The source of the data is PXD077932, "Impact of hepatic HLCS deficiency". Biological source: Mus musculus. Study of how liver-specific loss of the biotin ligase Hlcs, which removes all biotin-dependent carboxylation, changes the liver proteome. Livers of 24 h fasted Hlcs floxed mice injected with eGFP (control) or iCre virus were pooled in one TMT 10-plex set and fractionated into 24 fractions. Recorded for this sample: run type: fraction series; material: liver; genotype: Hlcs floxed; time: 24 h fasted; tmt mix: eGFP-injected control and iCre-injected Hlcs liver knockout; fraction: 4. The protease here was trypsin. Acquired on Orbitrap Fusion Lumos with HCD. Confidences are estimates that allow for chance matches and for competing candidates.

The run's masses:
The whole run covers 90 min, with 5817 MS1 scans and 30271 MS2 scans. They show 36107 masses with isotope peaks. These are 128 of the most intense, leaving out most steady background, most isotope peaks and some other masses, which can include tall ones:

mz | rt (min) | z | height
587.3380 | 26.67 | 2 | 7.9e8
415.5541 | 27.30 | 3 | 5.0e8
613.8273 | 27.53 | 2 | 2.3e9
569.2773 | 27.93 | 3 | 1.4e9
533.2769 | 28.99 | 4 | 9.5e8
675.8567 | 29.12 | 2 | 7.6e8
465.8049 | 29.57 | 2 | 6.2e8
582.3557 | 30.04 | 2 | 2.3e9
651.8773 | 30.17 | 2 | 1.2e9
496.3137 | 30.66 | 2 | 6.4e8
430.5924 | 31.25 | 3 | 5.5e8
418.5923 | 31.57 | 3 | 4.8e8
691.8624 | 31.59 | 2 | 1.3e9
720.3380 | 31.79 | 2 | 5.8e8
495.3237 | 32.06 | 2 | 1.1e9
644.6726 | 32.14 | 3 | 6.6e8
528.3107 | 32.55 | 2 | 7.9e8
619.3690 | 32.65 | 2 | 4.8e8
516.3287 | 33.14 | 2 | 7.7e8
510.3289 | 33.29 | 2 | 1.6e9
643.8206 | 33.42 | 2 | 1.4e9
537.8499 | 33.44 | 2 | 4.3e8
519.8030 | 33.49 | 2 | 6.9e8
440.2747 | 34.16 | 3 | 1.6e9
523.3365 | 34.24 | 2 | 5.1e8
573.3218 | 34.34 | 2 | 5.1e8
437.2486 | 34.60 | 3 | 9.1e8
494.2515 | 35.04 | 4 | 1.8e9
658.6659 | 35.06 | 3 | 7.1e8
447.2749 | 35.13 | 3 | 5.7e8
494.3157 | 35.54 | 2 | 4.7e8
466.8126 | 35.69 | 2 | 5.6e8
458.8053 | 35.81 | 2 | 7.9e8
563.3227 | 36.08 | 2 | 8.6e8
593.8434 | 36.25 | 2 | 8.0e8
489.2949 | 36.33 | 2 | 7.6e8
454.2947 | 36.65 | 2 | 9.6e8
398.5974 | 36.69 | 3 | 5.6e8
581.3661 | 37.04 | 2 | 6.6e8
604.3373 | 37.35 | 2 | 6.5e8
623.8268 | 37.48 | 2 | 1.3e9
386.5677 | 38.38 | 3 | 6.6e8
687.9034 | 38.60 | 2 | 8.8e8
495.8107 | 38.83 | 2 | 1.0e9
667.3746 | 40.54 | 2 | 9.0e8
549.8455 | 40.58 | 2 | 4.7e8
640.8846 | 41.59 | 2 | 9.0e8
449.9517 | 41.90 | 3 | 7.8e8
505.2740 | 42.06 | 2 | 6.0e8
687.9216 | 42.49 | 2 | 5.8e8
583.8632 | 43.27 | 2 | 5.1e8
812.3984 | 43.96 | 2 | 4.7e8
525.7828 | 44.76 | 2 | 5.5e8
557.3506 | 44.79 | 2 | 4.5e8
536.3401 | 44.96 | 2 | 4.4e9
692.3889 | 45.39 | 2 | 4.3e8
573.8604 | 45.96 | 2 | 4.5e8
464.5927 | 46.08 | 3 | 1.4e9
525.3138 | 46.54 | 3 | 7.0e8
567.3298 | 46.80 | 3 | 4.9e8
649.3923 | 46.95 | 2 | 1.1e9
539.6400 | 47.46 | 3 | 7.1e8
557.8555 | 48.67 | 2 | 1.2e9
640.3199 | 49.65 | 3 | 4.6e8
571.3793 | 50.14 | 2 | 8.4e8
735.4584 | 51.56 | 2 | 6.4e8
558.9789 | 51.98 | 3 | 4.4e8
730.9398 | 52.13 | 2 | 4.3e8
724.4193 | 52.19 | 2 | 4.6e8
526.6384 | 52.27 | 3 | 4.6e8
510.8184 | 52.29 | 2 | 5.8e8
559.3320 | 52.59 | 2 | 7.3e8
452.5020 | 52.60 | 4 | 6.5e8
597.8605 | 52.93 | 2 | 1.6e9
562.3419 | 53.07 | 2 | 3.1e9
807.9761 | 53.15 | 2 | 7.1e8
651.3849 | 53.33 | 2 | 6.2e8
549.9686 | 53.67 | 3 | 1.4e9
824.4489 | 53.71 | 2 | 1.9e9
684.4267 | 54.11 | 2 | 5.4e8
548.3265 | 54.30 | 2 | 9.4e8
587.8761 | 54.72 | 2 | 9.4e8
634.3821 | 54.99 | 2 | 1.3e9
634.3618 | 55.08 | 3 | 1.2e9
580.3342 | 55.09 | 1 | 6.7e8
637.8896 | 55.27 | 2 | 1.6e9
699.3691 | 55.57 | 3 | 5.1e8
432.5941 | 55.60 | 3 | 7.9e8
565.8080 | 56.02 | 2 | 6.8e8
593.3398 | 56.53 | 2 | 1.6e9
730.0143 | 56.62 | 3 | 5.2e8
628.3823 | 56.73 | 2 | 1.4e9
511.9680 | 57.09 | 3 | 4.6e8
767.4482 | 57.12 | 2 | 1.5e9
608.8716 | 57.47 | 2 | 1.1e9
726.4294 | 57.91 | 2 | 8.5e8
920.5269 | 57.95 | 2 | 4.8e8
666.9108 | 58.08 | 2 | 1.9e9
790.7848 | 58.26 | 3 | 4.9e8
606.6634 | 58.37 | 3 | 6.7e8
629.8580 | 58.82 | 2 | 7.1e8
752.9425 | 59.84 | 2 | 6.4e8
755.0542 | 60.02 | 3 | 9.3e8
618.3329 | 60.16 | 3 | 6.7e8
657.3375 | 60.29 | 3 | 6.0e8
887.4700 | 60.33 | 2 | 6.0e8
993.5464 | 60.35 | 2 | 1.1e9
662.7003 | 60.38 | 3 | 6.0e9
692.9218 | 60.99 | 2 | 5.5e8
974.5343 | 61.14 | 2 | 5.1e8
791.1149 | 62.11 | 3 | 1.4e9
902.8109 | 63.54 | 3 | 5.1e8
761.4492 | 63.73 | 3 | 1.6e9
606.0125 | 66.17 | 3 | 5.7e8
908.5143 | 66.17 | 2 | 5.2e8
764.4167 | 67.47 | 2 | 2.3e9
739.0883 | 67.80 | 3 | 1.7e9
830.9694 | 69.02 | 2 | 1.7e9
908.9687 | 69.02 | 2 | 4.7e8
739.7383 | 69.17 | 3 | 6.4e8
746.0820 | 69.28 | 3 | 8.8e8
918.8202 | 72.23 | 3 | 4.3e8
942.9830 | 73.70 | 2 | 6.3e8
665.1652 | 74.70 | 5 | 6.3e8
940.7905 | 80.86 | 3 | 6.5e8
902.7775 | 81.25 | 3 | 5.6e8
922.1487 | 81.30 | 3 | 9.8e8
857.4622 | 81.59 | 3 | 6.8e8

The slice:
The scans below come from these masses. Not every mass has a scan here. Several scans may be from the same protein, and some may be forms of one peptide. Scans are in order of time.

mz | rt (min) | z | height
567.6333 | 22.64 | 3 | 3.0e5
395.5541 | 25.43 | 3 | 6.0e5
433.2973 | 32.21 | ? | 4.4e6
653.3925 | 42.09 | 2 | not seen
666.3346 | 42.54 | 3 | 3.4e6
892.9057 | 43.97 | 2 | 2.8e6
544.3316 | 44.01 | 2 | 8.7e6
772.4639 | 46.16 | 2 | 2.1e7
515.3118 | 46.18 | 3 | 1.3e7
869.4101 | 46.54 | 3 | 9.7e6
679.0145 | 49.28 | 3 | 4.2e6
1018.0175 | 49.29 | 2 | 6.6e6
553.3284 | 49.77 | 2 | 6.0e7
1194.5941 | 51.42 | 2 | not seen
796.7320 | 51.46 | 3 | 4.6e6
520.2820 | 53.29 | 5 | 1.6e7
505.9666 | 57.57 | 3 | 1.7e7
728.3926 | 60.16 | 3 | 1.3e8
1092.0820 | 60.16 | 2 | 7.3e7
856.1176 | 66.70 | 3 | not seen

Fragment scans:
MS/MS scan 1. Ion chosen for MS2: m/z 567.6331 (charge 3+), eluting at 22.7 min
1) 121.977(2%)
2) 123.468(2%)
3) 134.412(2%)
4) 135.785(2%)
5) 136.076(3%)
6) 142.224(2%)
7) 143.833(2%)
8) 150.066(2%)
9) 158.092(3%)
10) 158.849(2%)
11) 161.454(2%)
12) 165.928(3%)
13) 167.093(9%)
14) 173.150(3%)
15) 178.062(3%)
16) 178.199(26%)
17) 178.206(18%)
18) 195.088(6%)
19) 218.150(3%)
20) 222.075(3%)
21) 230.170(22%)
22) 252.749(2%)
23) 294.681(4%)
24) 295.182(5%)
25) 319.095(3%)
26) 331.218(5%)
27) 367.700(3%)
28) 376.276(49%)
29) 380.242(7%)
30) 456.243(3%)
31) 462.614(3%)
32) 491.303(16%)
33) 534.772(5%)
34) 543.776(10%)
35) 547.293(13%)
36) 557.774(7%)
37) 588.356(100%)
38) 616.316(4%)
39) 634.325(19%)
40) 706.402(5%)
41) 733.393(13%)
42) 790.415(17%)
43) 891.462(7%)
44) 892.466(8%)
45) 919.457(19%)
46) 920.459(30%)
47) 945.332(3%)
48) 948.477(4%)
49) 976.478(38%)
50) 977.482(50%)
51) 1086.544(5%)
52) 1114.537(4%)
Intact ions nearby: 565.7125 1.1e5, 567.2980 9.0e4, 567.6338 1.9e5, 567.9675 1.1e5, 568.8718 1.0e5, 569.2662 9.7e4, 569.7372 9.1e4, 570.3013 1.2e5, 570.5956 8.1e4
Possible identities:
  (+229.16)-TSESVGEGHPDK(+229.16): 0.99
Source protein: S-adenosylmethionine synthase isoform type-1 (Mat1a, Q91X83) (or a close relative)
Matched peaks:
1) 121.977(2%) none
2) 123.468(2%) none
3) 134.412(2%) none
4) 135.785(2%) none
5) 136.076(3%) none
6) 142.224(2%) none
7) 143.833(2%) none
8) 150.066(2%) none
9) 158.092(3%) none
10) 158.849(2%) none
11) 161.454(2%) none
12) 165.928(3%) none
13) 167.093(9%) GH-CO internal
14) 173.150(3%) none
15) 178.062(3%) none
16) 178.199(26%) none
17) 178.206(18%) none
18) 195.088(6%) GH internal
19) 218.150(3%) none
20) 222.075(3%) none
21) 230.170(22%) whole tag
22) 252.749(2%) none
23) 294.681(4%) y3++
24) 295.182(5%) none
25) 319.095(3%) none
26) 331.218(5%) b1
27) 367.700(3%) none
28) 376.276(49%) y1
29) 380.242(7%) none
30) 456.243(3%) y6++
31) 462.614(3%) none
32) 491.303(16%) y2
33) 534.772(5%) none
34) 543.776(10%) none
35) 547.293(13%) b3
36) 557.774(7%) none
37) 588.356(100%) y3
38) 616.316(4%) b4-H2O
39) 634.325(19%) b4
40) 706.402(5%) none
41) 733.393(13%) b5
42) 790.415(17%) b6
43) 891.462(7%) a7
44) 892.466(8%) none
45) 919.457(19%) b7
46) 920.459(30%) none
47) 945.332(3%) none
48) 948.477(4%) none
49) 976.478(38%) b8
50) 977.482(50%) none
51) 1086.544(5%) none
52) 1114.537(4%) none

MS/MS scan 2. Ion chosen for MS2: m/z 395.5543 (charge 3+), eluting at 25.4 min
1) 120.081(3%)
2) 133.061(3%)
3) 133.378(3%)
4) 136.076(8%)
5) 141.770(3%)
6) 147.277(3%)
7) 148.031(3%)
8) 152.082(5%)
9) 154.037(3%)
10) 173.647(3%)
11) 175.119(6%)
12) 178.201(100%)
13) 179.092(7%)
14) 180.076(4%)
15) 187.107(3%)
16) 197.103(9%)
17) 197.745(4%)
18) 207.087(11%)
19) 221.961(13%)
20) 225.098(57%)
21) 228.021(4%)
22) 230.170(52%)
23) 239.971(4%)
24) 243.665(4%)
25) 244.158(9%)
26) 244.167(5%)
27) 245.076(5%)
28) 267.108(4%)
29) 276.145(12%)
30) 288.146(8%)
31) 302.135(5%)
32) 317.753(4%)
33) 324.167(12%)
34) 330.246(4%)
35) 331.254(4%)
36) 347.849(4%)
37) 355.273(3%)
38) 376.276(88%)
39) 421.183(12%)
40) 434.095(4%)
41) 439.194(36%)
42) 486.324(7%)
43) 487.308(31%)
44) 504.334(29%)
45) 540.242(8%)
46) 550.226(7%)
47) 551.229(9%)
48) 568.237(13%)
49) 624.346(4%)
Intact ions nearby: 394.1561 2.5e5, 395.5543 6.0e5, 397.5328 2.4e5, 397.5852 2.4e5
Possible identities:
  HSVDELQK(+229.16): 0.99
Source protein: Shootin-1 (Shtn1, Q8K2Q9)
Matched peaks:
1) 120.081(3%) none
2) 133.061(3%) none
3) 133.378(3%) none
4) 136.076(8%) none
5) 141.770(3%) none
6) 147.277(3%) none
7) 148.031(3%) none
8) 152.082(5%) none
9) 154.037(3%) none
10) 173.647(3%) none
11) 175.119(6%) none
12) 178.201(100%) none
13) 179.092(7%) none
14) 180.076(4%) none
15) 187.107(3%) SV internal
16) 197.103(9%) a2
17) 197.745(4%) none
18) 207.087(11%) b2-H2O
19) 221.961(13%) none
20) 225.098(57%) b2
21) 228.021(4%) none
22) 230.170(52%) whole tag
23) 239.971(4%) none
24) 243.665(4%) none
25) 244.158(9%) y2-NH3++
26) 244.167(5%) none
27) 245.076(5%) DE internal
28) 267.108(4%) none
29) 276.145(12%) none
30) 288.146(8%) none
31) 302.135(5%) SVD internal
32) 317.753(4%) none
33) 324.167(12%) b3
34) 330.246(4%) none
35) 331.254(4%) none
36) 347.849(4%) none
37) 355.273(3%) none
38) 376.276(88%) y1
39) 421.183(12%) b4-H2O
40) 434.095(4%) none
41) 439.194(36%) b4
42) 486.324(7%) y2-H2O
43) 487.308(31%) y2-NH3
44) 504.334(29%) y2
45) 540.242(8%) a5
46) 550.226(7%) b5-H2O
47) 551.229(9%) none
48) 568.237(13%) b5
49) 624.346(4%) none

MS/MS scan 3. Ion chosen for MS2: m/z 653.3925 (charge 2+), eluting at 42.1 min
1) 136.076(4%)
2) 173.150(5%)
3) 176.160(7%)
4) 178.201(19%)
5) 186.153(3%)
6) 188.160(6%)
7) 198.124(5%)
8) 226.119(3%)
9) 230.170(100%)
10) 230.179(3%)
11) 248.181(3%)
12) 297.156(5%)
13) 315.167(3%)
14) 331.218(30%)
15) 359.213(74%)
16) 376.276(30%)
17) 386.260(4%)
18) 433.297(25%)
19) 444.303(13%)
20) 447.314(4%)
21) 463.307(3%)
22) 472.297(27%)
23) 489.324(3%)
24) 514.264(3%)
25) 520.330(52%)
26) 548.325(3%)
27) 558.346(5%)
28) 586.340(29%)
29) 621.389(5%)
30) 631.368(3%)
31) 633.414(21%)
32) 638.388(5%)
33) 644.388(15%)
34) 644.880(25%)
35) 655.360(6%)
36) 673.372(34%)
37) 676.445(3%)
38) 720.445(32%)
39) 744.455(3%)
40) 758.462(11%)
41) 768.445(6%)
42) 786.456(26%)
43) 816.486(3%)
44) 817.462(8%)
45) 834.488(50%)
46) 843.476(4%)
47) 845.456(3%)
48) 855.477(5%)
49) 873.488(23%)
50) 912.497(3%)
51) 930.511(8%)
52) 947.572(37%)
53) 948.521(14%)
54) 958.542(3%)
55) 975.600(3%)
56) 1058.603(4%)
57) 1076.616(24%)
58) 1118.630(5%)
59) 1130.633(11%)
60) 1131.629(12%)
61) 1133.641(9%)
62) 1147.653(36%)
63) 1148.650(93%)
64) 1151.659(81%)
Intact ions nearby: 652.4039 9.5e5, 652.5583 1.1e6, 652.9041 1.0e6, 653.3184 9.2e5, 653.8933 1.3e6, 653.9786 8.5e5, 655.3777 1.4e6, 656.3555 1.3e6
Possible identities:
  (+229.16)-EINSLSGK(+229.16): 0.99
Source protein: Coiled-coil domain-containing protein 22 (Ccdc22, Q9JIG7)
Matched peaks:
1) 136.076(4%) none
2) 173.150(5%) none
3) 176.160(7%) none
4) 178.201(19%) none
5) 186.153(3%) none
6) 188.160(6%) none
7) 198.124(5%) none
8) 226.119(3%) none
9) 230.170(100%) whole tag
10) 230.179(3%) none
11) 248.181(3%) none
12) 297.156(5%) INS-H2O internal
13) 315.167(3%) INS internal
14) 331.218(30%) a1
15) 359.213(74%) b1
16) 376.276(30%) y1
17) 386.260(4%) none
18) 433.297(25%) y2
19) 444.303(13%) a2
20) 447.314(4%) none
21) 463.307(3%) none
22) 472.297(27%) b2
23) 489.324(3%) none
24) 514.264(3%) none
25) 520.330(52%) y3
26) 548.325(3%) none
27) 558.346(5%) a3
28) 586.340(29%) b3
29) 621.389(5%) none
30) 631.368(3%) none
31) 633.414(21%) y4
32) 638.388(5%) none
33) 644.388(15%) precursor-H2O++
34) 644.880(25%) precursor-NH3++
35) 655.360(6%) b4-H2O
36) 673.372(34%) b4
37) 676.445(3%) none
38) 720.445(32%) y5
39) 744.455(3%) none
40) 758.462(11%) a5
41) 768.445(6%) b5-H2O
42) 786.456(26%) b5
43) 816.486(3%) y6-H2O
44) 817.462(8%) y6-NH3
45) 834.488(50%) y6
46) 843.476(4%) none
47) 845.456(3%) none
48) 855.477(5%) b6-H2O
49) 873.488(23%) b6
50) 912.497(3%) b7-H2O
51) 930.511(8%) b7
52) 947.572(37%) y7
53) 948.521(14%) none
54) 958.542(3%) none
55) 975.600(3%) none
56) 1058.603(4%) none
57) 1076.616(24%) none
58) 1118.630(5%) none
59) 1130.633(11%) none
60) 1131.629(12%) none
61) 1133.641(9%) none
62) 1147.653(36%) none
63) 1148.650(93%) none
64) 1151.659(81%) none

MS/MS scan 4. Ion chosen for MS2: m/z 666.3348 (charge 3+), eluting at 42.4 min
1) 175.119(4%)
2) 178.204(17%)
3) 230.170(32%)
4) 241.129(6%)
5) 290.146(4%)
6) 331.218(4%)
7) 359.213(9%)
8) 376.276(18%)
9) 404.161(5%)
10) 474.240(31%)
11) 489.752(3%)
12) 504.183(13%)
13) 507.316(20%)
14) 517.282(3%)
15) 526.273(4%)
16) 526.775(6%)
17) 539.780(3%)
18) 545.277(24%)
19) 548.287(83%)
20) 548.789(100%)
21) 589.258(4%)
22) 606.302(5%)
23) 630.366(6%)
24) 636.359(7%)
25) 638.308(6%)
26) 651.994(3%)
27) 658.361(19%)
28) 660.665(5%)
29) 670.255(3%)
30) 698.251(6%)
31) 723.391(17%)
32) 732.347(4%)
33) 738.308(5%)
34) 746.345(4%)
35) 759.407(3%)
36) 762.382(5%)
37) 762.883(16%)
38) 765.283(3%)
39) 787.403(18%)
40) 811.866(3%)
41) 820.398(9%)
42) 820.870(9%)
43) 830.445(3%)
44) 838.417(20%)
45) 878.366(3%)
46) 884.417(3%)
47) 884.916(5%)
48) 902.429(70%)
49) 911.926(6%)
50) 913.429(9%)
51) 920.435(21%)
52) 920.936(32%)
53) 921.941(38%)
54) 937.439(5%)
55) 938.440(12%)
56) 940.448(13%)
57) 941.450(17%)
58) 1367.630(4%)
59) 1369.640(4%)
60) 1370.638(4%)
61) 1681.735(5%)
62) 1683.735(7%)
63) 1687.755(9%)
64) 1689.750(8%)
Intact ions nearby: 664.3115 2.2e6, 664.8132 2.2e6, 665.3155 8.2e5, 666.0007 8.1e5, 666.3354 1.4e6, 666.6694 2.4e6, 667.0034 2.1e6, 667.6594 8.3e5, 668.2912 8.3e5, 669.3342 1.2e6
Possible identities:
  (+229.16)-EDALEDTRDSEMK(+229.16): 0.99
Source protein: Clusterin (Clu, Q06890)
Matched peaks:
1) 175.119(4%) none
2) 178.204(17%) none
3) 230.170(32%) whole tag
4) 241.129(6%) none
5) 290.146(4%) none
6) 331.218(4%) a1
7) 359.213(9%) b1
8) 376.276(18%) y1
9) 404.161(5%) none
10) 474.240(31%) b2
11) 489.752(3%) none
12) 504.183(13%) none
13) 507.316(20%) y2
14) 517.282(3%) a3
15) 526.273(4%) none
16) 526.775(6%) none
17) 539.780(3%) none
18) 545.277(24%) b3
19) 548.287(83%) y7++
20) 548.789(100%) y7++ iso1
21) 589.258(4%) none
22) 606.302(5%) none
23) 630.366(6%) a4
24) 636.359(7%) y3
25) 638.308(6%) none
26) 651.994(3%) none
27) 658.361(19%) b4
28) 660.665(5%) precursor-NH3+++
29) 670.255(3%) none
30) 698.251(6%) none
31) 723.391(17%) y4
32) 732.347(4%) none
33) 738.308(5%) none
34) 746.345(4%) none
35) 759.407(3%) a5
36) 762.382(5%) y11++
37) 762.883(16%) none
38) 765.283(3%) none
39) 787.403(18%) b5
40) 811.866(3%) none
41) 820.398(9%) none
42) 820.870(9%) none
43) 830.445(3%) none
44) 838.417(20%) y5
45) 878.366(3%) none
46) 884.417(3%) b6-H2O
47) 884.916(5%) none
48) 902.429(70%) b6
49) 911.926(6%) none
50) 913.429(9%) none
51) 920.435(21%) none
52) 920.936(32%) none
53) 921.941(38%) none
54) 937.439(5%) none
55) 938.440(12%) none
56) 940.448(13%) none
57) 941.450(17%) none
58) 1367.630(4%) none
59) 1369.640(4%) none
60) 1370.638(4%) none
61) 1681.735(5%) none
62) 1683.735(7%) none
63) 1687.755(9%) none
64) 1689.750(8%) none

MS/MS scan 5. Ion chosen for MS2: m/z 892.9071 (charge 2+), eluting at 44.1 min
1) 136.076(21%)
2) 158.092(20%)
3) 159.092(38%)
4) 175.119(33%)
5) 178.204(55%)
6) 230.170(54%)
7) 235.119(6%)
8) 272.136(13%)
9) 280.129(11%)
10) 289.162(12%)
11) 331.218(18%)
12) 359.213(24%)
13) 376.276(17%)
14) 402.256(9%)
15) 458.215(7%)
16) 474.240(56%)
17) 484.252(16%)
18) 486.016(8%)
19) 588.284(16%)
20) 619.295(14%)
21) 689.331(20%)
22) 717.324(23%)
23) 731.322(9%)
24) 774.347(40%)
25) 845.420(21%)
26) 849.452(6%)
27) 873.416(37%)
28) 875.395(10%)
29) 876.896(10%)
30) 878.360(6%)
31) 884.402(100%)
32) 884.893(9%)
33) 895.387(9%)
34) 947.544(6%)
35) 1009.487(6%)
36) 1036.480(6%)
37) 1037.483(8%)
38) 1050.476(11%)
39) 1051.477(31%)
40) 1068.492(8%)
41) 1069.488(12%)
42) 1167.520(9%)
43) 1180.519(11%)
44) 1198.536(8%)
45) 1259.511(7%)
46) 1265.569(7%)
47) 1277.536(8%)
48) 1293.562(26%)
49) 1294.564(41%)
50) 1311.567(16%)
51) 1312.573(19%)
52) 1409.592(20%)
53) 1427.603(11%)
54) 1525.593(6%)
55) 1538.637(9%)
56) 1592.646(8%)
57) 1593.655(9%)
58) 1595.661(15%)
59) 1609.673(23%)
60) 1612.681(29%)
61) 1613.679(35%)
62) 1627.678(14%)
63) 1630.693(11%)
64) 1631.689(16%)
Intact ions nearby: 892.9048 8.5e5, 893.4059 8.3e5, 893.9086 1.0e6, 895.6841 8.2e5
Possible identities: none found

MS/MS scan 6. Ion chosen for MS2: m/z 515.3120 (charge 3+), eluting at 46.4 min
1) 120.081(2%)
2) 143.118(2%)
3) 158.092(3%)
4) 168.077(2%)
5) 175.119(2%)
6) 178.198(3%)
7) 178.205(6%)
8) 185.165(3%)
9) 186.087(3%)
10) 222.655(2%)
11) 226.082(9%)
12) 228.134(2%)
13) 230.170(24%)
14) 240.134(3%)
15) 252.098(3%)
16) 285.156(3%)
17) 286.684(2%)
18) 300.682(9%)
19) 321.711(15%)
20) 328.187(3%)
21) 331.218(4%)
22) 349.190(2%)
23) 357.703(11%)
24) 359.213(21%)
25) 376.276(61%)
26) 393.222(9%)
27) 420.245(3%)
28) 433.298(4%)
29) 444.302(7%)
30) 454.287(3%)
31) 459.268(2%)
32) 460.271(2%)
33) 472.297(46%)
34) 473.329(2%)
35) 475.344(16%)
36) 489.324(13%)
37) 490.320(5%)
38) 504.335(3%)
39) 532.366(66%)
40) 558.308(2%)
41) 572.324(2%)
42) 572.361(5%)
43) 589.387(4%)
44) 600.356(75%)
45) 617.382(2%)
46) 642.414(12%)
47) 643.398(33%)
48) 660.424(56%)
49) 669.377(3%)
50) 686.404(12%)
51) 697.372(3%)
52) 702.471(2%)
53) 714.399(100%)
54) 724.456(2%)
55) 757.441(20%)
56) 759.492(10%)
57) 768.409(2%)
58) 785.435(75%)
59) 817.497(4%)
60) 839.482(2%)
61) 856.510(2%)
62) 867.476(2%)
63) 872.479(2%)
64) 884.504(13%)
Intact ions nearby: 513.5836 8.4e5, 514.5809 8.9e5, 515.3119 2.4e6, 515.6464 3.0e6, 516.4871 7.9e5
Possible identities:
  (+229.16)-EIQNAVQGVK(+229.16): 0.99
Source protein: Clusterin (Clu, Q06890)
Matched peaks:
1) 120.081(2%) none
2) 143.118(2%) none
3) 158.092(3%) NA-CO internal
4) 168.077(2%) none
5) 175.119(2%) none
6) 178.198(3%) none
7) 178.205(6%) none
8) 185.165(3%) none
9) 186.087(3%) NA internal
10) 222.655(2%) none
11) 226.082(9%) none
12) 228.134(2%) VQ internal
13) 230.170(24%) whole tag
14) 240.134(3%) none
15) 252.098(3%) none
16) 285.156(3%) NAV internal
17) 286.684(2%) none
18) 300.682(9%) none
19) 321.711(15%) none
20) 328.187(3%) none
21) 331.218(4%) a1
22) 349.190(2%) none
23) 357.703(11%) none
24) 359.213(21%) b1
25) 376.276(61%) y1
26) 393.222(9%) none
27) 420.245(3%) none
28) 433.298(4%) none
29) 444.302(7%) a2
30) 454.287(3%) b2-H2O
31) 459.268(2%) none
32) 460.271(2%) none
33) 472.297(46%) b2
34) 473.329(2%) none
35) 475.344(16%) y2
36) 489.324(13%) none
37) 490.320(5%) none
38) 504.335(3%) none
39) 532.366(66%) y3
40) 558.308(2%) none
41) 572.324(2%) none
42) 572.361(5%) a3
43) 589.387(4%) none
44) 600.356(75%) b3
45) 617.382(2%) none
46) 642.414(12%) y4-H2O
47) 643.398(33%) y4-NH3
48) 660.424(56%) y4
49) 669.377(3%) none
50) 686.404(12%) a4
51) 697.372(3%) b4-NH3
52) 702.471(2%) none
53) 714.399(100%) b4
54) 724.456(2%) none
55) 757.441(20%) a5
56) 759.492(10%) y5
57) 768.409(2%) b5-NH3
58) 785.435(75%) b5
59) 817.497(4%) none
60) 839.482(2%) none
61) 856.510(2%) a6
62) 867.476(2%) b6-NH3
63) 872.479(2%) none
64) 884.504(13%) b6

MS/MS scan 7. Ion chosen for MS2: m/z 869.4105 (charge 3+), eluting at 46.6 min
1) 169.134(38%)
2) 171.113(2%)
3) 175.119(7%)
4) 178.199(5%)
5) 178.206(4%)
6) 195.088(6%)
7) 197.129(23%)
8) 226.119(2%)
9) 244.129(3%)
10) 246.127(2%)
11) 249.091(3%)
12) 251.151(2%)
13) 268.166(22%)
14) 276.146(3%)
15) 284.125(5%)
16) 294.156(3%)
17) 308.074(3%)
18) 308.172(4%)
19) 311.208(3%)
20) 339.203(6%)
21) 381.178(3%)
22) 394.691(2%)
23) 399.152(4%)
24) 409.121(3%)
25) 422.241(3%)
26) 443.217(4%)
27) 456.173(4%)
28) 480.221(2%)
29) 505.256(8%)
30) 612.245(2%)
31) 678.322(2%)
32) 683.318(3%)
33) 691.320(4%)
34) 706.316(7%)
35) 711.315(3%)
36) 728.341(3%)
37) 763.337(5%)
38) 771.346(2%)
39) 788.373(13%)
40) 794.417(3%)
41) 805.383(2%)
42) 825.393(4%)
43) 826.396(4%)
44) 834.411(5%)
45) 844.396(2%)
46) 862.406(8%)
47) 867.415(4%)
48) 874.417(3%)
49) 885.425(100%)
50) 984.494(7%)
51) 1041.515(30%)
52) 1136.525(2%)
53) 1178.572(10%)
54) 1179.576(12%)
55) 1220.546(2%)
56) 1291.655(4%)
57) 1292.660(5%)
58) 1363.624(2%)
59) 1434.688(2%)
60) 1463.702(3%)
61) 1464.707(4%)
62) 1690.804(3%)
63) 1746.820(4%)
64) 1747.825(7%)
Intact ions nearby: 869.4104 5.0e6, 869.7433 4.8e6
Possible identities: unidentified

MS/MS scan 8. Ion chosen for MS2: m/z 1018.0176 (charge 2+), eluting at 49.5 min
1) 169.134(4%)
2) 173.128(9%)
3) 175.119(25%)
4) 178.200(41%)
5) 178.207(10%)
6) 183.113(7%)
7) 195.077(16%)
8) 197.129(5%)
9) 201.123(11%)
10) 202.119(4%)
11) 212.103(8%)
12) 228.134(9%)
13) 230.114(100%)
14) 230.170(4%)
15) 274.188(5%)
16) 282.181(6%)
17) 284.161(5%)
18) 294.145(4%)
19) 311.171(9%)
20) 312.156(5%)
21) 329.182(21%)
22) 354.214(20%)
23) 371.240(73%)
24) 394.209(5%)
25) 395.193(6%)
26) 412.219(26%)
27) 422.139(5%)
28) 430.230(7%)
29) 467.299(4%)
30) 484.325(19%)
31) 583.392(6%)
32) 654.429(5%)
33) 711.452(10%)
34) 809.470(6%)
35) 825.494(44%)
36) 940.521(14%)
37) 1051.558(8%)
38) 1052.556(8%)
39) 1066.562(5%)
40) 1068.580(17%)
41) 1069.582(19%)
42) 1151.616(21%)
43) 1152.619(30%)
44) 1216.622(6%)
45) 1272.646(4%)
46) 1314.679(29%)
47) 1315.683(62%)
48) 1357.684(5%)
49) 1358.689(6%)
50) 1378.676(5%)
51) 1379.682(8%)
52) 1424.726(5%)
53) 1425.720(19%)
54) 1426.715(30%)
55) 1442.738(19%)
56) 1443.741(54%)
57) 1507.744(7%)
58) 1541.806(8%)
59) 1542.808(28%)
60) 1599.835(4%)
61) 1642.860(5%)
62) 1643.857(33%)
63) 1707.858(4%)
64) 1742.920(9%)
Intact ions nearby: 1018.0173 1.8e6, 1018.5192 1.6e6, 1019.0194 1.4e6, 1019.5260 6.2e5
Possible identities:
  TQVTVQYM(+15.99)QDNGAVIPVR: 0.99
Source protein: S-adenosylmethionine synthase isoform type-1 (Mat1a, Q91X83)
Matched peaks:
1) 169.134(4%) PV-CO internal
2) 173.128(9%) VT-CO internal
3) 175.119(25%) y1
4) 178.200(41%) none
5) 178.207(10%) none
6) 183.113(7%) VT-H2O internal
7) 195.077(16%) none
8) 197.129(5%) PV internal
9) 201.123(11%) VT internal
10) 202.119(4%) a2
11) 212.103(8%) b2-H2O
12) 228.134(9%) QV internal
13) 230.114(100%) b2
14) 230.170(4%) none
15) 274.188(5%) y2
16) 282.181(6%) none
17) 284.161(5%) none
18) 294.145(4%) none
19) 311.171(9%) b3-H2O
20) 312.156(5%) b3-NH3
21) 329.182(21%) b3
22) 354.214(20%) y3-NH3
23) 371.240(73%) y3
24) 394.209(5%) none
25) 395.193(6%) none
26) 412.219(26%) b4-H2O
27) 422.139(5%) none
28) 430.230(7%) b4
29) 467.299(4%) y4-NH3
30) 484.325(19%) y4
31) 583.392(6%) y5
32) 654.429(5%) y6
33) 711.452(10%) y7
34) 809.470(6%) none
35) 825.494(44%) y8
36) 940.521(14%) y9
37) 1051.558(8%) y10-NH3
38) 1052.556(8%) y10-NH3 iso1
39) 1066.562(5%) none
40) 1068.580(17%) y10
41) 1069.582(19%) y10 iso1
42) 1151.616(21%) y11-CH4SO
43) 1152.619(30%) y11-CH4SO iso1
44) 1216.622(6%) none
45) 1272.646(4%) none
46) 1314.679(29%) y12-CH4SO
47) 1315.683(62%) none
48) 1357.684(5%) none
49) 1358.689(6%) none
50) 1378.676(5%) y12
51) 1379.682(8%) none
52) 1424.726(5%) none
53) 1425.720(19%) none
54) 1426.715(30%) none
55) 1442.738(19%) y13-CH4SO
56) 1443.741(54%) none
57) 1507.744(7%) none
58) 1541.806(8%) y14-CH4SO
59) 1542.808(28%) none
60) 1599.835(4%) none
61) 1642.860(5%) y15-CH4SO
62) 1643.857(33%) none
63) 1707.858(4%) none
64) 1742.920(9%) none

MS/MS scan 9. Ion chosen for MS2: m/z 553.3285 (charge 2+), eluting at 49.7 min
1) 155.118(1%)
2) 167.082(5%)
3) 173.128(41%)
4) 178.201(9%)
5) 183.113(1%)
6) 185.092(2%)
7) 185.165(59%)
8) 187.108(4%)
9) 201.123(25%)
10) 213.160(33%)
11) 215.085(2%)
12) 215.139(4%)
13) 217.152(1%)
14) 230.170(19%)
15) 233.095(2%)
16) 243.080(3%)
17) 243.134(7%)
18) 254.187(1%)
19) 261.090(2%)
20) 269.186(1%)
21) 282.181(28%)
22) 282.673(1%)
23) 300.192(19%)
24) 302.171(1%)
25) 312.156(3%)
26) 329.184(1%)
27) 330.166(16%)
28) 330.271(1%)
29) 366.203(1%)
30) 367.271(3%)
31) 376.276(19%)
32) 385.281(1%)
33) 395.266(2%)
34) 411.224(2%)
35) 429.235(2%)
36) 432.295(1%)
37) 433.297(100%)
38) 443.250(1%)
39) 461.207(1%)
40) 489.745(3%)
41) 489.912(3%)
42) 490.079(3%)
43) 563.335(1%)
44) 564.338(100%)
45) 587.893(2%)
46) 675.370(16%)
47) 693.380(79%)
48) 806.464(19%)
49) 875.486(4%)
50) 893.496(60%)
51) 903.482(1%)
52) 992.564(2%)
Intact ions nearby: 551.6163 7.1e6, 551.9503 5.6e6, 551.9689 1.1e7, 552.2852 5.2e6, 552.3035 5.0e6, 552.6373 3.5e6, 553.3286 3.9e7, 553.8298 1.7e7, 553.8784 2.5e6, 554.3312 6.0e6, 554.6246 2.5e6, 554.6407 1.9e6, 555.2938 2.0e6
Possible identities:
  LVSLEMGK(+229.16): 0.99
Source protein: Alpha-aminoadipic semialdehyde dehydrogenase (Aldh7a1, Q9DBF1)
Matched peaks:
1) 155.118(1%) none
2) 167.082(5%) none
3) 173.128(41%) SL-CO internal
4) 178.201(9%) none
5) 183.113(1%) SL-H2O internal
6) 185.092(2%) none
7) 185.165(59%) a2
8) 187.108(4%) VS internal
9) 201.123(25%) SL internal
10) 213.160(33%) b2
11) 215.085(2%) none
12) 215.139(4%) LE-CO internal
13) 217.152(1%) none
14) 230.170(19%) whole tag
15) 233.095(2%) EM-CO internal
16) 243.080(3%) EM-H2O internal
17) 243.134(7%) LE internal
18) 254.187(1%) none
19) 261.090(2%) EM internal
20) 269.186(1%) none
21) 282.181(28%) b3-H2O
22) 282.673(1%) none
23) 300.192(19%) b3
24) 302.171(1%) none
25) 312.156(3%) SLE-H2O internal
26) 329.184(1%) none
27) 330.166(16%) SLE internal
28) 330.271(1%) none
29) 366.203(1%) none
30) 367.271(3%) none
31) 376.276(19%) y1
32) 385.281(1%) none
33) 395.266(2%) b4-H2O
34) 411.224(2%) none
35) 429.235(2%) VSLE internal
36) 432.295(1%) none
37) 433.297(100%) y2
38) 443.250(1%) none
39) 461.207(1%) SLEM internal
40) 489.745(3%) none
41) 489.912(3%) none
42) 490.079(3%) none
43) 563.335(1%) none
44) 564.338(100%) y3
45) 587.893(2%) none
46) 675.370(16%) y4-H2O
47) 693.380(79%) y4
48) 806.464(19%) y5
49) 875.486(4%) y6-H2O
50) 893.496(60%) y6
51) 903.482(1%) none
52) 992.564(2%) y7

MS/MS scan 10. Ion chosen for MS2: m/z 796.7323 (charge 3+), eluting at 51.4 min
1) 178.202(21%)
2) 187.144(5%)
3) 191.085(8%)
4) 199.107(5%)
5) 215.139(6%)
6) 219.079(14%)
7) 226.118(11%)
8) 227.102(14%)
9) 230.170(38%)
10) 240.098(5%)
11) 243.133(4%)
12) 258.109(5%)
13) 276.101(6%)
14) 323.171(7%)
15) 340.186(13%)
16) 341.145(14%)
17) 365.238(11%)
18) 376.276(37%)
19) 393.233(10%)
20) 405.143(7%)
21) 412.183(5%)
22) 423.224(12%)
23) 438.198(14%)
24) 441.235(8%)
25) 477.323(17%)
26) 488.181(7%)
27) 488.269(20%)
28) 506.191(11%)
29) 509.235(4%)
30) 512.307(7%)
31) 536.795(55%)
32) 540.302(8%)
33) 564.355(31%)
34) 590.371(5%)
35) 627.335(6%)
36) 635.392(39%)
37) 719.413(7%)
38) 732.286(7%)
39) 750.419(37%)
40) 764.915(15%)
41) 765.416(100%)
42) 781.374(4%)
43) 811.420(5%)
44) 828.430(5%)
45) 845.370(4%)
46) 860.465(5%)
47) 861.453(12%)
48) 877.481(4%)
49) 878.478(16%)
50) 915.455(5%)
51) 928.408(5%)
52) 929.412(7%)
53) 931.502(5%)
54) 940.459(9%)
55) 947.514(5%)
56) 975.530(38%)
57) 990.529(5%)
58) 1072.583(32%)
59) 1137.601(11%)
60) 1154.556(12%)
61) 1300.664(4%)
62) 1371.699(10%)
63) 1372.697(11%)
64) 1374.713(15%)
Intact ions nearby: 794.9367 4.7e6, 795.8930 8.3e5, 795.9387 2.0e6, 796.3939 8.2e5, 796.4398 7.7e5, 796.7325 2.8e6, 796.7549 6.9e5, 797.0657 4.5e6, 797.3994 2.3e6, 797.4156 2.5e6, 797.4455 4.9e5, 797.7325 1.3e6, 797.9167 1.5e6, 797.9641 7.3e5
Possible identities:
  M(+15.99)AGETPELTLEQPPQDASTK(+229.16): 0.99
Source protein: Apoptosis regulator BAX (Bax, Q07813)
Matched peaks:
1) 178.202(21%) none
2) 187.144(5%) LT-CO internal
3) 191.085(8%) a2
4) 199.107(5%) TP internal
5) 215.139(6%) LT internal
6) 219.079(14%) b2
7) 226.118(11%) QP internal
8) 227.102(14%) PE internal
9) 230.170(38%) whole tag
10) 240.098(5%) EQ-H2O internal
11) 243.133(4%) EL internal
12) 258.109(5%) EQ internal
13) 276.101(6%) b3
14) 323.171(7%) QPP internal
15) 340.186(13%) PEL internal
16) 341.145(14%) b4-CH4SO
17) 365.238(11%) none
18) 376.276(37%) y1
19) 393.233(10%) none
20) 405.143(7%) b4
21) 412.183(5%) PQDA internal
22) 423.224(12%) none
23) 438.198(14%) PPQD internal
24) 441.235(8%) TPEL internal
25) 477.323(17%) y2
26) 488.181(7%) b5-H2O
27) 488.269(20%) y7++
28) 506.191(11%) b5
29) 509.235(4%) PPQDA internal
30) 512.307(7%) none
31) 536.795(55%) y8++
32) 540.302(8%) none
33) 564.355(31%) y3
34) 590.371(5%) none
35) 627.335(6%) none
36) 635.392(39%) y4
37) 719.413(7%) none
38) 732.286(7%) b7
39) 750.419(37%) y5
40) 764.915(15%) none
41) 765.416(100%) none
42) 781.374(4%) b8-CH4SO
43) 811.420(5%) none
44) 828.430(5%) none
45) 845.370(4%) b8
46) 860.465(5%) y6-H2O
47) 861.453(12%) y6-NH3
48) 877.481(4%) none
49) 878.478(16%) y6
50) 915.455(5%) none
51) 928.408(5%) b9-H2O
52) 929.412(7%) none
53) 931.502(5%) none
54) 940.459(9%) none
55) 947.514(5%) none
56) 975.530(38%) y7
57) 990.529(5%) none
58) 1072.583(32%) y8
59) 1137.601(11%) none
60) 1154.556(12%) none
61) 1300.664(4%) none
62) 1371.699(10%) none
63) 1372.697(11%) none
64) 1374.713(15%) none

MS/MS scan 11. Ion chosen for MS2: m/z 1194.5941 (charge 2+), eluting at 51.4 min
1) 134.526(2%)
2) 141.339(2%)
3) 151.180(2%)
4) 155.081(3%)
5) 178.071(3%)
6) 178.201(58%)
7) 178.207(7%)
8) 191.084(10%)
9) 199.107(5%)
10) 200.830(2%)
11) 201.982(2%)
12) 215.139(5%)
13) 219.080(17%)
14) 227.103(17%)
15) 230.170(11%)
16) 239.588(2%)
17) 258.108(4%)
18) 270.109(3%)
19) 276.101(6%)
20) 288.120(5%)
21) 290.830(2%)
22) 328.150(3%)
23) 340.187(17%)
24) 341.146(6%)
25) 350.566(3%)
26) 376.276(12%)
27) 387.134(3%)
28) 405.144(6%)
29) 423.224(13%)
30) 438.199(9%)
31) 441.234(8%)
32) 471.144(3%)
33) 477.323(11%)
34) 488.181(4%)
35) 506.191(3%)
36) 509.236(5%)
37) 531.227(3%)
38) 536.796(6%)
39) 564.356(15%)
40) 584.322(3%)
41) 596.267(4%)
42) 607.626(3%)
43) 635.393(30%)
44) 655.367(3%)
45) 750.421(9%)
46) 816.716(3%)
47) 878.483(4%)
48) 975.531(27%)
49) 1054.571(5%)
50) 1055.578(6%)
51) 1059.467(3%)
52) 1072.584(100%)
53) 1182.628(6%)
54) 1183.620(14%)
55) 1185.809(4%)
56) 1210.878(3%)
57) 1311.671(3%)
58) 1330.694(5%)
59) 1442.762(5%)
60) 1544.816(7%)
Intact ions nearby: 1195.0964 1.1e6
Same neutral mass as scan 10, in a different charge state and at about the same time. The peaks in common include scan 10's y1, y2, y3, y4, y5, y6, y7 and y8.
Possible identities:
  M(+15.99)AGETPELTLEQPPQDASTK(+229.16): 0.99
Source protein: Apoptosis regulator BAX (Bax, Q07813)
Matched peaks:
1) 134.526(2%) none
2) 141.339(2%) none
3) 151.180(2%) none
4) 155.081(3%) b2-CH4SO
5) 178.071(3%) none
6) 178.201(58%) none
7) 178.207(7%) none
8) 191.084(10%) a2
9) 199.107(5%) TP internal
10) 200.830(2%) none
11) 201.982(2%) none
12) 215.139(5%) LT internal
13) 219.080(17%) b2
14) 227.103(17%) PE internal
15) 230.170(11%) whole tag
16) 239.588(2%) none
17) 258.108(4%) EQ internal
18) 270.109(3%) GET-H2O internal
19) 276.101(6%) b3
20) 288.120(5%) GET internal
21) 290.830(2%) none
22) 328.150(3%) ETP internal
23) 340.187(17%) PEL internal
24) 341.146(6%) b4-CH4SO
25) 350.566(3%) none
26) 376.276(12%) y1
27) 387.134(3%) b4-H2O
28) 405.144(6%) b4
29) 423.224(13%) none
30) 438.199(9%) PPQD internal
31) 441.234(8%) TPEL internal
32) 471.144(3%) none
33) 477.323(11%) y2
34) 488.181(4%) b5-H2O
35) 506.191(3%) b5
36) 509.236(5%) PPQDA internal
37) 531.227(3%) none
38) 536.796(6%) none
39) 564.356(15%) y3
40) 584.322(3%) none
41) 596.267(4%) PPQDAS internal
42) 607.626(3%) none
43) 635.393(30%) y4
44) 655.367(3%) none
45) 750.421(9%) y5
46) 816.716(3%) none
47) 878.483(4%) y6
48) 975.531(27%) y7
49) 1054.571(5%) y8-H2O
50) 1055.578(6%) none
51) 1059.467(3%) none
52) 1072.584(100%) y8
53) 1182.628(6%) y9-H2O
54) 1183.620(14%) y9-NH3
55) 1185.809(4%) none
56) 1210.878(3%) none
57) 1311.671(3%) y10-H2O
58) 1330.694(5%) none
59) 1442.762(5%) y11
60) 1544.816(7%) none

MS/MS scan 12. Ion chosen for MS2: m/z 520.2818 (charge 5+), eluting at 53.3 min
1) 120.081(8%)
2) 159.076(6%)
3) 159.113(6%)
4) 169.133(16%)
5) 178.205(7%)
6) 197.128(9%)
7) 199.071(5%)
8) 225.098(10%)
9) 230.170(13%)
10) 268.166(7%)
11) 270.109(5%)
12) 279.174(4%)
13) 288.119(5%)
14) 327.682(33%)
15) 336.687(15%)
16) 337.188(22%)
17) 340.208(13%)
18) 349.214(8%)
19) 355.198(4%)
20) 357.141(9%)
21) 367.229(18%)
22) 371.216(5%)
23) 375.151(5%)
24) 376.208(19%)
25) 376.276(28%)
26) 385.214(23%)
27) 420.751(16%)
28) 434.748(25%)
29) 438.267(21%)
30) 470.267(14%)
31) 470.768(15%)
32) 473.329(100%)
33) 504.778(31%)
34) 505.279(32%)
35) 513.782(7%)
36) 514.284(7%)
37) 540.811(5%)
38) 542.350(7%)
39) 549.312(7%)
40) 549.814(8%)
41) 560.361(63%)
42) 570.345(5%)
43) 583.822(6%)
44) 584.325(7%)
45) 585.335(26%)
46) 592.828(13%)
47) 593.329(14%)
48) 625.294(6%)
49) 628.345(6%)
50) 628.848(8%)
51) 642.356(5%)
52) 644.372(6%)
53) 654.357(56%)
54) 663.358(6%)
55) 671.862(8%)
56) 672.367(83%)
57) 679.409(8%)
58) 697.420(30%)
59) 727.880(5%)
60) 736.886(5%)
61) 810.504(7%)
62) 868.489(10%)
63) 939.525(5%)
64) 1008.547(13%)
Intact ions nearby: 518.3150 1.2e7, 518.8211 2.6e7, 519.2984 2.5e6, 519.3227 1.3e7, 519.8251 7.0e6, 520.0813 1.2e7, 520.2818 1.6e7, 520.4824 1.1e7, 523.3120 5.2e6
Possible identities: not identified
Seems to contain ions of: (+229.16)-HAFSPVASVESASGETLHSPK(+229.16), 5+, precursor 520.08. Ions: y1 376.28, b2 438.27, y2 473.33, y3 560.36, b3 585.34, b4 672.37, y4 697.42, y5 810.50, b6 868.49, b7 939.53

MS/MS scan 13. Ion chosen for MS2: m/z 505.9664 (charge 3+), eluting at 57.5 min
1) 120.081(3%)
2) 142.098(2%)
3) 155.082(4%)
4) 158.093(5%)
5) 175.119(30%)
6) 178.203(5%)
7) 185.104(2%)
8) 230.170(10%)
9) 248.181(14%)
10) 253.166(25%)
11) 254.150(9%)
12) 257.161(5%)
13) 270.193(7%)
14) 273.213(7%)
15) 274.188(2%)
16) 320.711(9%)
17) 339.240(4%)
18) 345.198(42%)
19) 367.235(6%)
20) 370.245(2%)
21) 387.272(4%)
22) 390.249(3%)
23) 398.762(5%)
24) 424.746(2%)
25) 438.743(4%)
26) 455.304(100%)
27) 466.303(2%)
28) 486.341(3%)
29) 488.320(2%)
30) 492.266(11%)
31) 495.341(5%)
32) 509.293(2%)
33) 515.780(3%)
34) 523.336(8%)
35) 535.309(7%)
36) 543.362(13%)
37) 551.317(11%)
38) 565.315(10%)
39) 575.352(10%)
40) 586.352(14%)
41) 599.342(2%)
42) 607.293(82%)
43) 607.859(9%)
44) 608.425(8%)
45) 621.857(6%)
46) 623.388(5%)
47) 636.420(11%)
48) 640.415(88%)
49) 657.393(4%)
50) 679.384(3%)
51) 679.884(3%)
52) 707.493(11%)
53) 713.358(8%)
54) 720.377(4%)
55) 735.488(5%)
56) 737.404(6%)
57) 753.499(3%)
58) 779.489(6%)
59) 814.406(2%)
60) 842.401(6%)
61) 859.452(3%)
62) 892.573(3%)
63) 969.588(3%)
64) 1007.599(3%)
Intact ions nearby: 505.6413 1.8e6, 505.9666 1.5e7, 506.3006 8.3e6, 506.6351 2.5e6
Possible identities:
  (+229.16)-N(+0.98)FDLRPGVIVR: 0.99
Source protein: S-adenosylmethionine synthase isoform type-1 (Mat1a, Q91X83) (or a close relative)
Matched peaks:
1) 120.081(3%) immonium F
2) 142.098(2%) none
3) 155.082(4%) PG internal
4) 158.093(5%) y1-NH3
5) 175.119(30%) y1
6) 178.203(5%) none
7) 185.104(2%) none
8) 230.170(10%) whole tag
9) 248.181(14%) none
10) 253.166(25%) none
11) 254.150(9%) PGV internal
12) 257.161(5%) y2-NH3
13) 270.193(7%) LR internal
14) 273.213(7%) none
15) 274.188(2%) y2
16) 320.711(9%) y6++
17) 339.240(4%) none
18) 345.198(42%) b1
19) 367.235(6%) PGVI internal
20) 370.245(2%) y3-NH3
21) 387.272(4%) y3
22) 390.249(3%) y7-NH3++
23) 398.762(5%) y7++
24) 424.746(2%) none
25) 438.743(4%) b5++
26) 455.304(100%) y8++
27) 466.303(2%) PGVIV internal
28) 486.341(3%) y4
29) 488.320(2%) none
30) 492.266(11%) b2
31) 495.341(5%) none
32) 509.293(2%) none
33) 515.780(3%) b7++
34) 523.336(8%) none
35) 535.309(7%) none
36) 543.362(13%) y5
37) 551.317(11%) none
38) 565.315(10%) b8++
39) 575.352(10%) none
40) 586.352(14%) y10++
41) 599.342(2%) none
42) 607.293(82%) b3
43) 607.859(9%) none
44) 608.425(8%) none
45) 621.857(6%) b9++
46) 623.388(5%) y6-NH3
47) 636.420(11%) none
48) 640.415(88%) y6
49) 657.393(4%) none
50) 679.384(3%) none
51) 679.884(3%) none
52) 707.493(11%) none
53) 713.358(8%) none
54) 720.377(4%) b4
55) 735.488(5%) none
56) 737.404(6%) none
57) 753.499(3%) none
58) 779.489(6%) y7-NH3
59) 814.406(2%) none
60) 842.401(6%) none
61) 859.452(3%) b5-NH3
62) 892.573(3%) y8-NH3
63) 969.588(3%) none
64) 1007.599(3%) y9-NH3

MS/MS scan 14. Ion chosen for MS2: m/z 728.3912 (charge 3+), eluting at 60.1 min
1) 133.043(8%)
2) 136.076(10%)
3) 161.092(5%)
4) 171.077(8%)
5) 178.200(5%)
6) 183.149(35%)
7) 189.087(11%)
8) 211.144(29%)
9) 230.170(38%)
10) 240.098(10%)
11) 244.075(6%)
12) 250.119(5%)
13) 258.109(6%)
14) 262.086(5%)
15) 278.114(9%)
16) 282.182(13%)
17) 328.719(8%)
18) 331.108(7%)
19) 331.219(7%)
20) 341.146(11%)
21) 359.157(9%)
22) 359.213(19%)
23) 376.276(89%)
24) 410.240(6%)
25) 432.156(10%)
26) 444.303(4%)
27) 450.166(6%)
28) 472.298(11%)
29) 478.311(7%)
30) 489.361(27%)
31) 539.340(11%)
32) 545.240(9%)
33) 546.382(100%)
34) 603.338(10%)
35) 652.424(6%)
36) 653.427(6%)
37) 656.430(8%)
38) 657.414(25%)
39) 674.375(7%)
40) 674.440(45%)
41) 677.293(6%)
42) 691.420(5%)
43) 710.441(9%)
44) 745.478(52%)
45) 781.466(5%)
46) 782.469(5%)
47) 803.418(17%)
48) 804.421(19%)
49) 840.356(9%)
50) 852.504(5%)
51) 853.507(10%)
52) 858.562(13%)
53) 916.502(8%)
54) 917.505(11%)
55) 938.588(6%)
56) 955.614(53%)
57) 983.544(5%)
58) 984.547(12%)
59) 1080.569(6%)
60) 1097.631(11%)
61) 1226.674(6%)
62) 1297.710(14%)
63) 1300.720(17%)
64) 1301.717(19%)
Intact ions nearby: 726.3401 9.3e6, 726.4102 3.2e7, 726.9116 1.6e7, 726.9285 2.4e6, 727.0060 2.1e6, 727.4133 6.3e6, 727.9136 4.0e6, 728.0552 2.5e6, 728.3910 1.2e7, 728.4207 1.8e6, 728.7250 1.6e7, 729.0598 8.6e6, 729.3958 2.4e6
Possible identities:
  STC(+57.02)TINYSTSLPLAQGIK(+229.16): 0.99
Source protein: Alpha-aminoadipic semialdehyde dehydrogenase (Aldh7a1, Q9DBF1)
Matched peaks:
1) 133.043(8%) immonium C(cam)
2) 136.076(10%) immonium Y
3) 161.092(5%) a2
4) 171.077(8%) b2-H2O
5) 178.200(5%) none
6) 183.149(35%) LP-CO internal
7) 189.087(11%) b2
8) 211.144(29%) LP internal
9) 230.170(38%) whole tag
10) 240.098(10%) none
11) 244.075(6%) TC(+57.02)-H2O internal
12) 250.119(5%) NY-CO internal
13) 258.109(6%) none
14) 262.086(5%) TC(+57.02) internal
15) 278.114(9%) NY internal
16) 282.182(13%) PLA internal
17) 328.719(8%) none
18) 331.108(7%) b3-H2O
19) 331.219(7%) none
20) 341.146(11%) none
21) 359.157(9%) none
22) 359.213(19%) none
23) 376.276(89%) y1
24) 410.240(6%) PLAQ internal
25) 432.156(10%) b4-H2O
26) 444.303(4%) none
27) 450.166(6%) b4
28) 472.298(11%) none
29) 478.311(7%) y7++
30) 489.361(27%) y2
31) 539.340(11%) none
32) 545.240(9%) b5-H2O
33) 546.382(100%) y3
34) 603.338(10%) none
35) 652.424(6%) none
36) 653.427(6%) none
37) 656.430(8%) y4-H2O
38) 657.414(25%) y4-NH3
39) 674.375(7%) none
40) 674.440(45%) y4
41) 677.293(6%) b6
42) 691.420(5%) none
43) 710.441(9%) none
44) 745.478(52%) y5
45) 781.466(5%) none
46) 782.469(5%) none
47) 803.418(17%) none
48) 804.421(19%) none
49) 840.356(9%) b7
50) 852.504(5%) none
51) 853.507(10%) none
52) 858.562(13%) y6
53) 916.502(8%) none
54) 917.505(11%) none
55) 938.588(6%) y7-NH3
56) 955.614(53%) y7
57) 983.544(5%) none
58) 984.547(12%) none
59) 1080.569(6%) none
60) 1097.631(11%) none
61) 1226.674(6%) none
62) 1297.710(14%) none
63) 1300.720(17%) none
64) 1301.717(19%) none

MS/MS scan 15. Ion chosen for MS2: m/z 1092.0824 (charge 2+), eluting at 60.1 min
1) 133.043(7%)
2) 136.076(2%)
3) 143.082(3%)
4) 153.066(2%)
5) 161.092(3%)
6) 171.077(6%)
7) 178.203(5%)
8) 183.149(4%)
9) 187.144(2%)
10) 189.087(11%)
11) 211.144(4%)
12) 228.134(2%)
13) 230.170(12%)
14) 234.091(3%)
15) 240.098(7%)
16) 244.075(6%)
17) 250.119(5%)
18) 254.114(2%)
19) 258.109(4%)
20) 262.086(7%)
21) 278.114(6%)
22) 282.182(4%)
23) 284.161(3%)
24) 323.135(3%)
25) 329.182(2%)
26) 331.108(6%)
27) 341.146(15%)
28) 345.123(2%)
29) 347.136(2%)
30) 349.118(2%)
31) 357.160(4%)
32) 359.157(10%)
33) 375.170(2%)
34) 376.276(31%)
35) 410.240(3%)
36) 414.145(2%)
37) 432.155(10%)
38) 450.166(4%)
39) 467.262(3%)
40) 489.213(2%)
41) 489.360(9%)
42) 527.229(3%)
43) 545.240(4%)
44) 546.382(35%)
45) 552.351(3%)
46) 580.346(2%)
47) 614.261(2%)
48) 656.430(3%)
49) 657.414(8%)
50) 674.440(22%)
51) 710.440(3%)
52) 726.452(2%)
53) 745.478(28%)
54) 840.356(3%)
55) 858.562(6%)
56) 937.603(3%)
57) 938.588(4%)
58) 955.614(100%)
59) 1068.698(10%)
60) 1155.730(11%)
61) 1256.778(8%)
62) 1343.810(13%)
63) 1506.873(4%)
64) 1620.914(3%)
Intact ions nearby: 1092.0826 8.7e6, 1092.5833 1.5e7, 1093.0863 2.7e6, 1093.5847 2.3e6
The same neutral mass as scan 14, in a different charge state and at about the same time. Shared peaks include that scan's b7, y1, y2, y3, y4, y5, y6 and y7.
Possible identities:
  STC(+57.02)TINYSTSLPLAQGIK(+229.16): 0.99
Source protein: Alpha-aminoadipic semialdehyde dehydrogenase (Aldh7a1, Q9DBF1)
Matched peaks:
1) 133.043(7%) immonium C(cam)
2) 136.076(2%) immonium Y
3) 143.082(3%) none
4) 153.066(2%) none
5) 161.092(3%) a2
6) 171.077(6%) b2-H2O
7) 178.203(5%) none
8) 183.149(4%) LP-CO internal
9) 187.144(2%) none
10) 189.087(11%) b2
11) 211.144(4%) LP internal
12) 228.134(2%) IN internal
13) 230.170(12%) whole tag
14) 234.091(3%) TC(+57.02)-CO internal
15) 240.098(7%) none
16) 244.075(6%) TC(+57.02)-H2O internal
17) 250.119(5%) NY-CO internal
18) 254.114(2%) none
19) 258.109(4%) none
20) 262.086(7%) TC(+57.02) internal
21) 278.114(6%) NY internal
22) 282.182(4%) PLA internal
23) 284.161(3%) none
24) 323.135(3%) none
25) 329.182(2%) TIN internal
26) 331.108(6%) b3-H2O
27) 341.146(15%) none
28) 345.123(2%) none
29) 347.136(2%) none
30) 349.118(2%) b3
31) 357.160(4%) C(+57.02)TI-H2O internal
32) 359.157(10%) none
33) 375.170(2%) C(+57.02)TI internal
34) 376.276(31%) y1
35) 410.240(3%) PLAQ internal
36) 414.145(2%) none
37) 432.155(10%) b4-H2O
38) 450.166(4%) b4
39) 467.262(3%) PLAQG internal
40) 489.213(2%) C(+57.02)TIN internal
41) 489.360(9%) y2
42) 527.229(3%) none
43) 545.240(4%) b5-H2O
44) 546.382(35%) y3
45) 552.351(3%) none
46) 580.346(2%) PLAQGI internal
47) 614.261(2%) none
48) 656.430(3%) y4-H2O
49) 657.414(8%) y4-NH3
50) 674.440(22%) y4
51) 710.440(3%) none
52) 726.452(2%) none
53) 745.478(28%) y5
54) 840.356(3%) b7
55) 858.562(6%) y6
56) 937.603(3%) none
57) 938.588(4%) y7-NH3
58) 955.614(100%) y7
59) 1068.698(10%) y8
60) 1155.730(11%) y9
61) 1256.778(8%) y10
62) 1343.810(13%) y11
63) 1506.873(4%) y12
64) 1620.914(3%) y13

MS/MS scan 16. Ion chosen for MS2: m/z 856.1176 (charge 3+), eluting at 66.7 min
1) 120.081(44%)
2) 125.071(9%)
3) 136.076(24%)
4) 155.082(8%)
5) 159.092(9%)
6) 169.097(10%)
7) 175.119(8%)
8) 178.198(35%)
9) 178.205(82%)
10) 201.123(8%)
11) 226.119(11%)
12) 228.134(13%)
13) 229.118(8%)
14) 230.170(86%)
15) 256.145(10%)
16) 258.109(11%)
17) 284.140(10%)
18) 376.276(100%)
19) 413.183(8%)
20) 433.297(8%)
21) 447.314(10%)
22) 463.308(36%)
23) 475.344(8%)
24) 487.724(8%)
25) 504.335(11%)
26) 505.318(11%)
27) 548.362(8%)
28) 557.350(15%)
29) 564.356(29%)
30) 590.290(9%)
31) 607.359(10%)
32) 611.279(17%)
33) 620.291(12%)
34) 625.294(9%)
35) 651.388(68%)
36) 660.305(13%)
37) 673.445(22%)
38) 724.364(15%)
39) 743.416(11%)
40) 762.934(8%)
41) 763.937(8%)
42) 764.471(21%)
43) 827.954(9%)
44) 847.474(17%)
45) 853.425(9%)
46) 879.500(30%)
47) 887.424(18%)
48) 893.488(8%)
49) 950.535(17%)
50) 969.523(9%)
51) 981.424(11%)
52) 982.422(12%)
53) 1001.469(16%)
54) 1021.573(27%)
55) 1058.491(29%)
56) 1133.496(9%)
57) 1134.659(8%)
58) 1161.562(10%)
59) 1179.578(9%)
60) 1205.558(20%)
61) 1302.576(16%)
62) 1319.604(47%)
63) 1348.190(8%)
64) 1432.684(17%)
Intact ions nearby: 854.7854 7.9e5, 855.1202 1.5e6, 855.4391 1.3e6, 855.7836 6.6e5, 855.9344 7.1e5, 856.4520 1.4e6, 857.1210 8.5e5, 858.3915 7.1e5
Possible identities:
  VSTEGHLYNGFNIIAADLSTSK(+229.16): 0.99
Source protein: Transport and Golgi organization 2 homolog (Tango2, P54797)
Matched peaks:
1) 120.081(44%) immonium F
2) 125.071(9%) none
3) 136.076(24%) immonium Y
4) 155.082(8%) none
5) 159.092(9%) none
6) 169.097(10%) b2-H2O
7) 175.119(8%) none
8) 178.198(35%) none
9) 178.205(82%) none
10) 201.123(8%) LS internal
11) 226.119(11%) none
12) 228.134(13%) NI internal
13) 229.118(8%) DL internal
14) 230.170(86%) whole tag
15) 256.145(10%) none
16) 258.109(11%) AAD internal
17) 284.140(10%) none
18) 376.276(100%) y1
19) 413.183(8%) none
20) 433.297(8%) none
21) 447.314(10%) none
22) 463.308(36%) y2
23) 475.344(8%) none
24) 487.724(8%) none
25) 504.335(11%) none
26) 505.318(11%) none
27) 548.362(8%) none
28) 557.350(15%) none
29) 564.356(29%) y3
30) 590.290(9%) none
31) 607.359(10%) none
32) 611.279(17%) b6
33) 620.291(12%) none
34) 625.294(9%) none
35) 651.388(68%) y4
36) 660.305(13%) b12++
37) 673.445(22%) none
38) 724.364(15%) b7
39) 743.416(11%) none
40) 762.934(8%) none
41) 763.937(8%) none
42) 764.471(21%) y5
43) 827.954(9%) none
44) 847.474(17%) none
45) 853.425(9%) none
46) 879.500(30%) y6
47) 887.424(18%) b8
48) 893.488(8%) none
49) 950.535(17%) y7
50) 969.523(9%) y16-H2O++
51) 981.424(11%) none
52) 982.422(12%) none
53) 1001.469(16%) b9
54) 1021.573(27%) y8
55) 1058.491(29%) b10
56) 1133.496(9%) none
57) 1134.659(8%) y9
58) 1161.562(10%) none
59) 1179.578(9%) none
60) 1205.558(20%) b11
61) 1302.576(16%) b12-NH3
62) 1319.604(47%) b12
63) 1348.190(8%) none
64) 1432.684(17%) b13

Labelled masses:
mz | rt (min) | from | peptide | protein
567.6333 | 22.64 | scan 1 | (+229.16)-TSESVGEGHPDK(+229.16) | Mat1a (or a close relative)
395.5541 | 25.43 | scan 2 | HSVDELQK(+229.16) | Shtn1
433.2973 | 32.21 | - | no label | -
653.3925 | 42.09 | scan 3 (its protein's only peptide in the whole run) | (+229.16)-EINSLSGK(+229.16) | Ccdc22 (rests on one peptide)
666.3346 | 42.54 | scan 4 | (+229.16)-EDALEDTRDSEMK(+229.16) | Clu
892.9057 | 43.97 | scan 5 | no label | -
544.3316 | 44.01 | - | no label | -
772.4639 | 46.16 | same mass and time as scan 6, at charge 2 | (+229.16)-EIQNAVQGVK(+229.16) | Clu
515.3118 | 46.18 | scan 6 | (+229.16)-EIQNAVQGVK(+229.16) | Clu
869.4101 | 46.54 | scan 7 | no label | -
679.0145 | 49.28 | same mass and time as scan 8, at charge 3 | TQVTVQYM(+15.99)QDNGAVIPVR | Mat1a
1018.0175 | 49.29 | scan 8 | TQVTVQYM(+15.99)QDNGAVIPVR | Mat1a
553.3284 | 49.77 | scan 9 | LVSLEMGK(+229.16) | Aldh7a1
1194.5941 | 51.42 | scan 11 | M(+15.99)AGETPELTLEQPPQDASTK(+229.16) | Bax
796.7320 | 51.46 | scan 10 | M(+15.99)AGETPELTLEQPPQDASTK(+229.16) | Bax
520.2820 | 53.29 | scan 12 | no label | -
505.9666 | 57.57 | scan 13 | (+229.16)-N(+0.98)FDLRPGVIVR | Mat1a (or a close relative)
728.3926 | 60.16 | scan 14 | STC(+57.02)TINYSTSLPLAQGIK(+229.16) | Aldh7a1
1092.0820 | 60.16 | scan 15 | STC(+57.02)TINYSTSLPLAQGIK(+229.16) | Aldh7a1
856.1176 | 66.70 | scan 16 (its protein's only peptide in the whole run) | VSTEGHLYNGFNIIAADLSTSK(+229.16) | Tango2 (rests on one peptide)

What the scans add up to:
- Scans 1, 8 and 13: 3 peptides of S-adenosylmethionine synthase isoform type-1 (Mat1a, Q91X83). These scans cover residues 22-33, 183-200 and 353-363 of its 396 residues. 2 of the peptides could also come from a close relative.
- Scans 4 and 6: 2 peptides of Clusterin (Clu, Q06890). These scans cover residues 44-53 and 81-93 of its 448 residues.
- Scans 9, 14 and 15: 2 peptides of Alpha-aminoadipic semialdehyde dehydrogenase (Aldh7a1, Q9DBF1). These scans cover residues 131-138 and 520-537 of its 539 residues.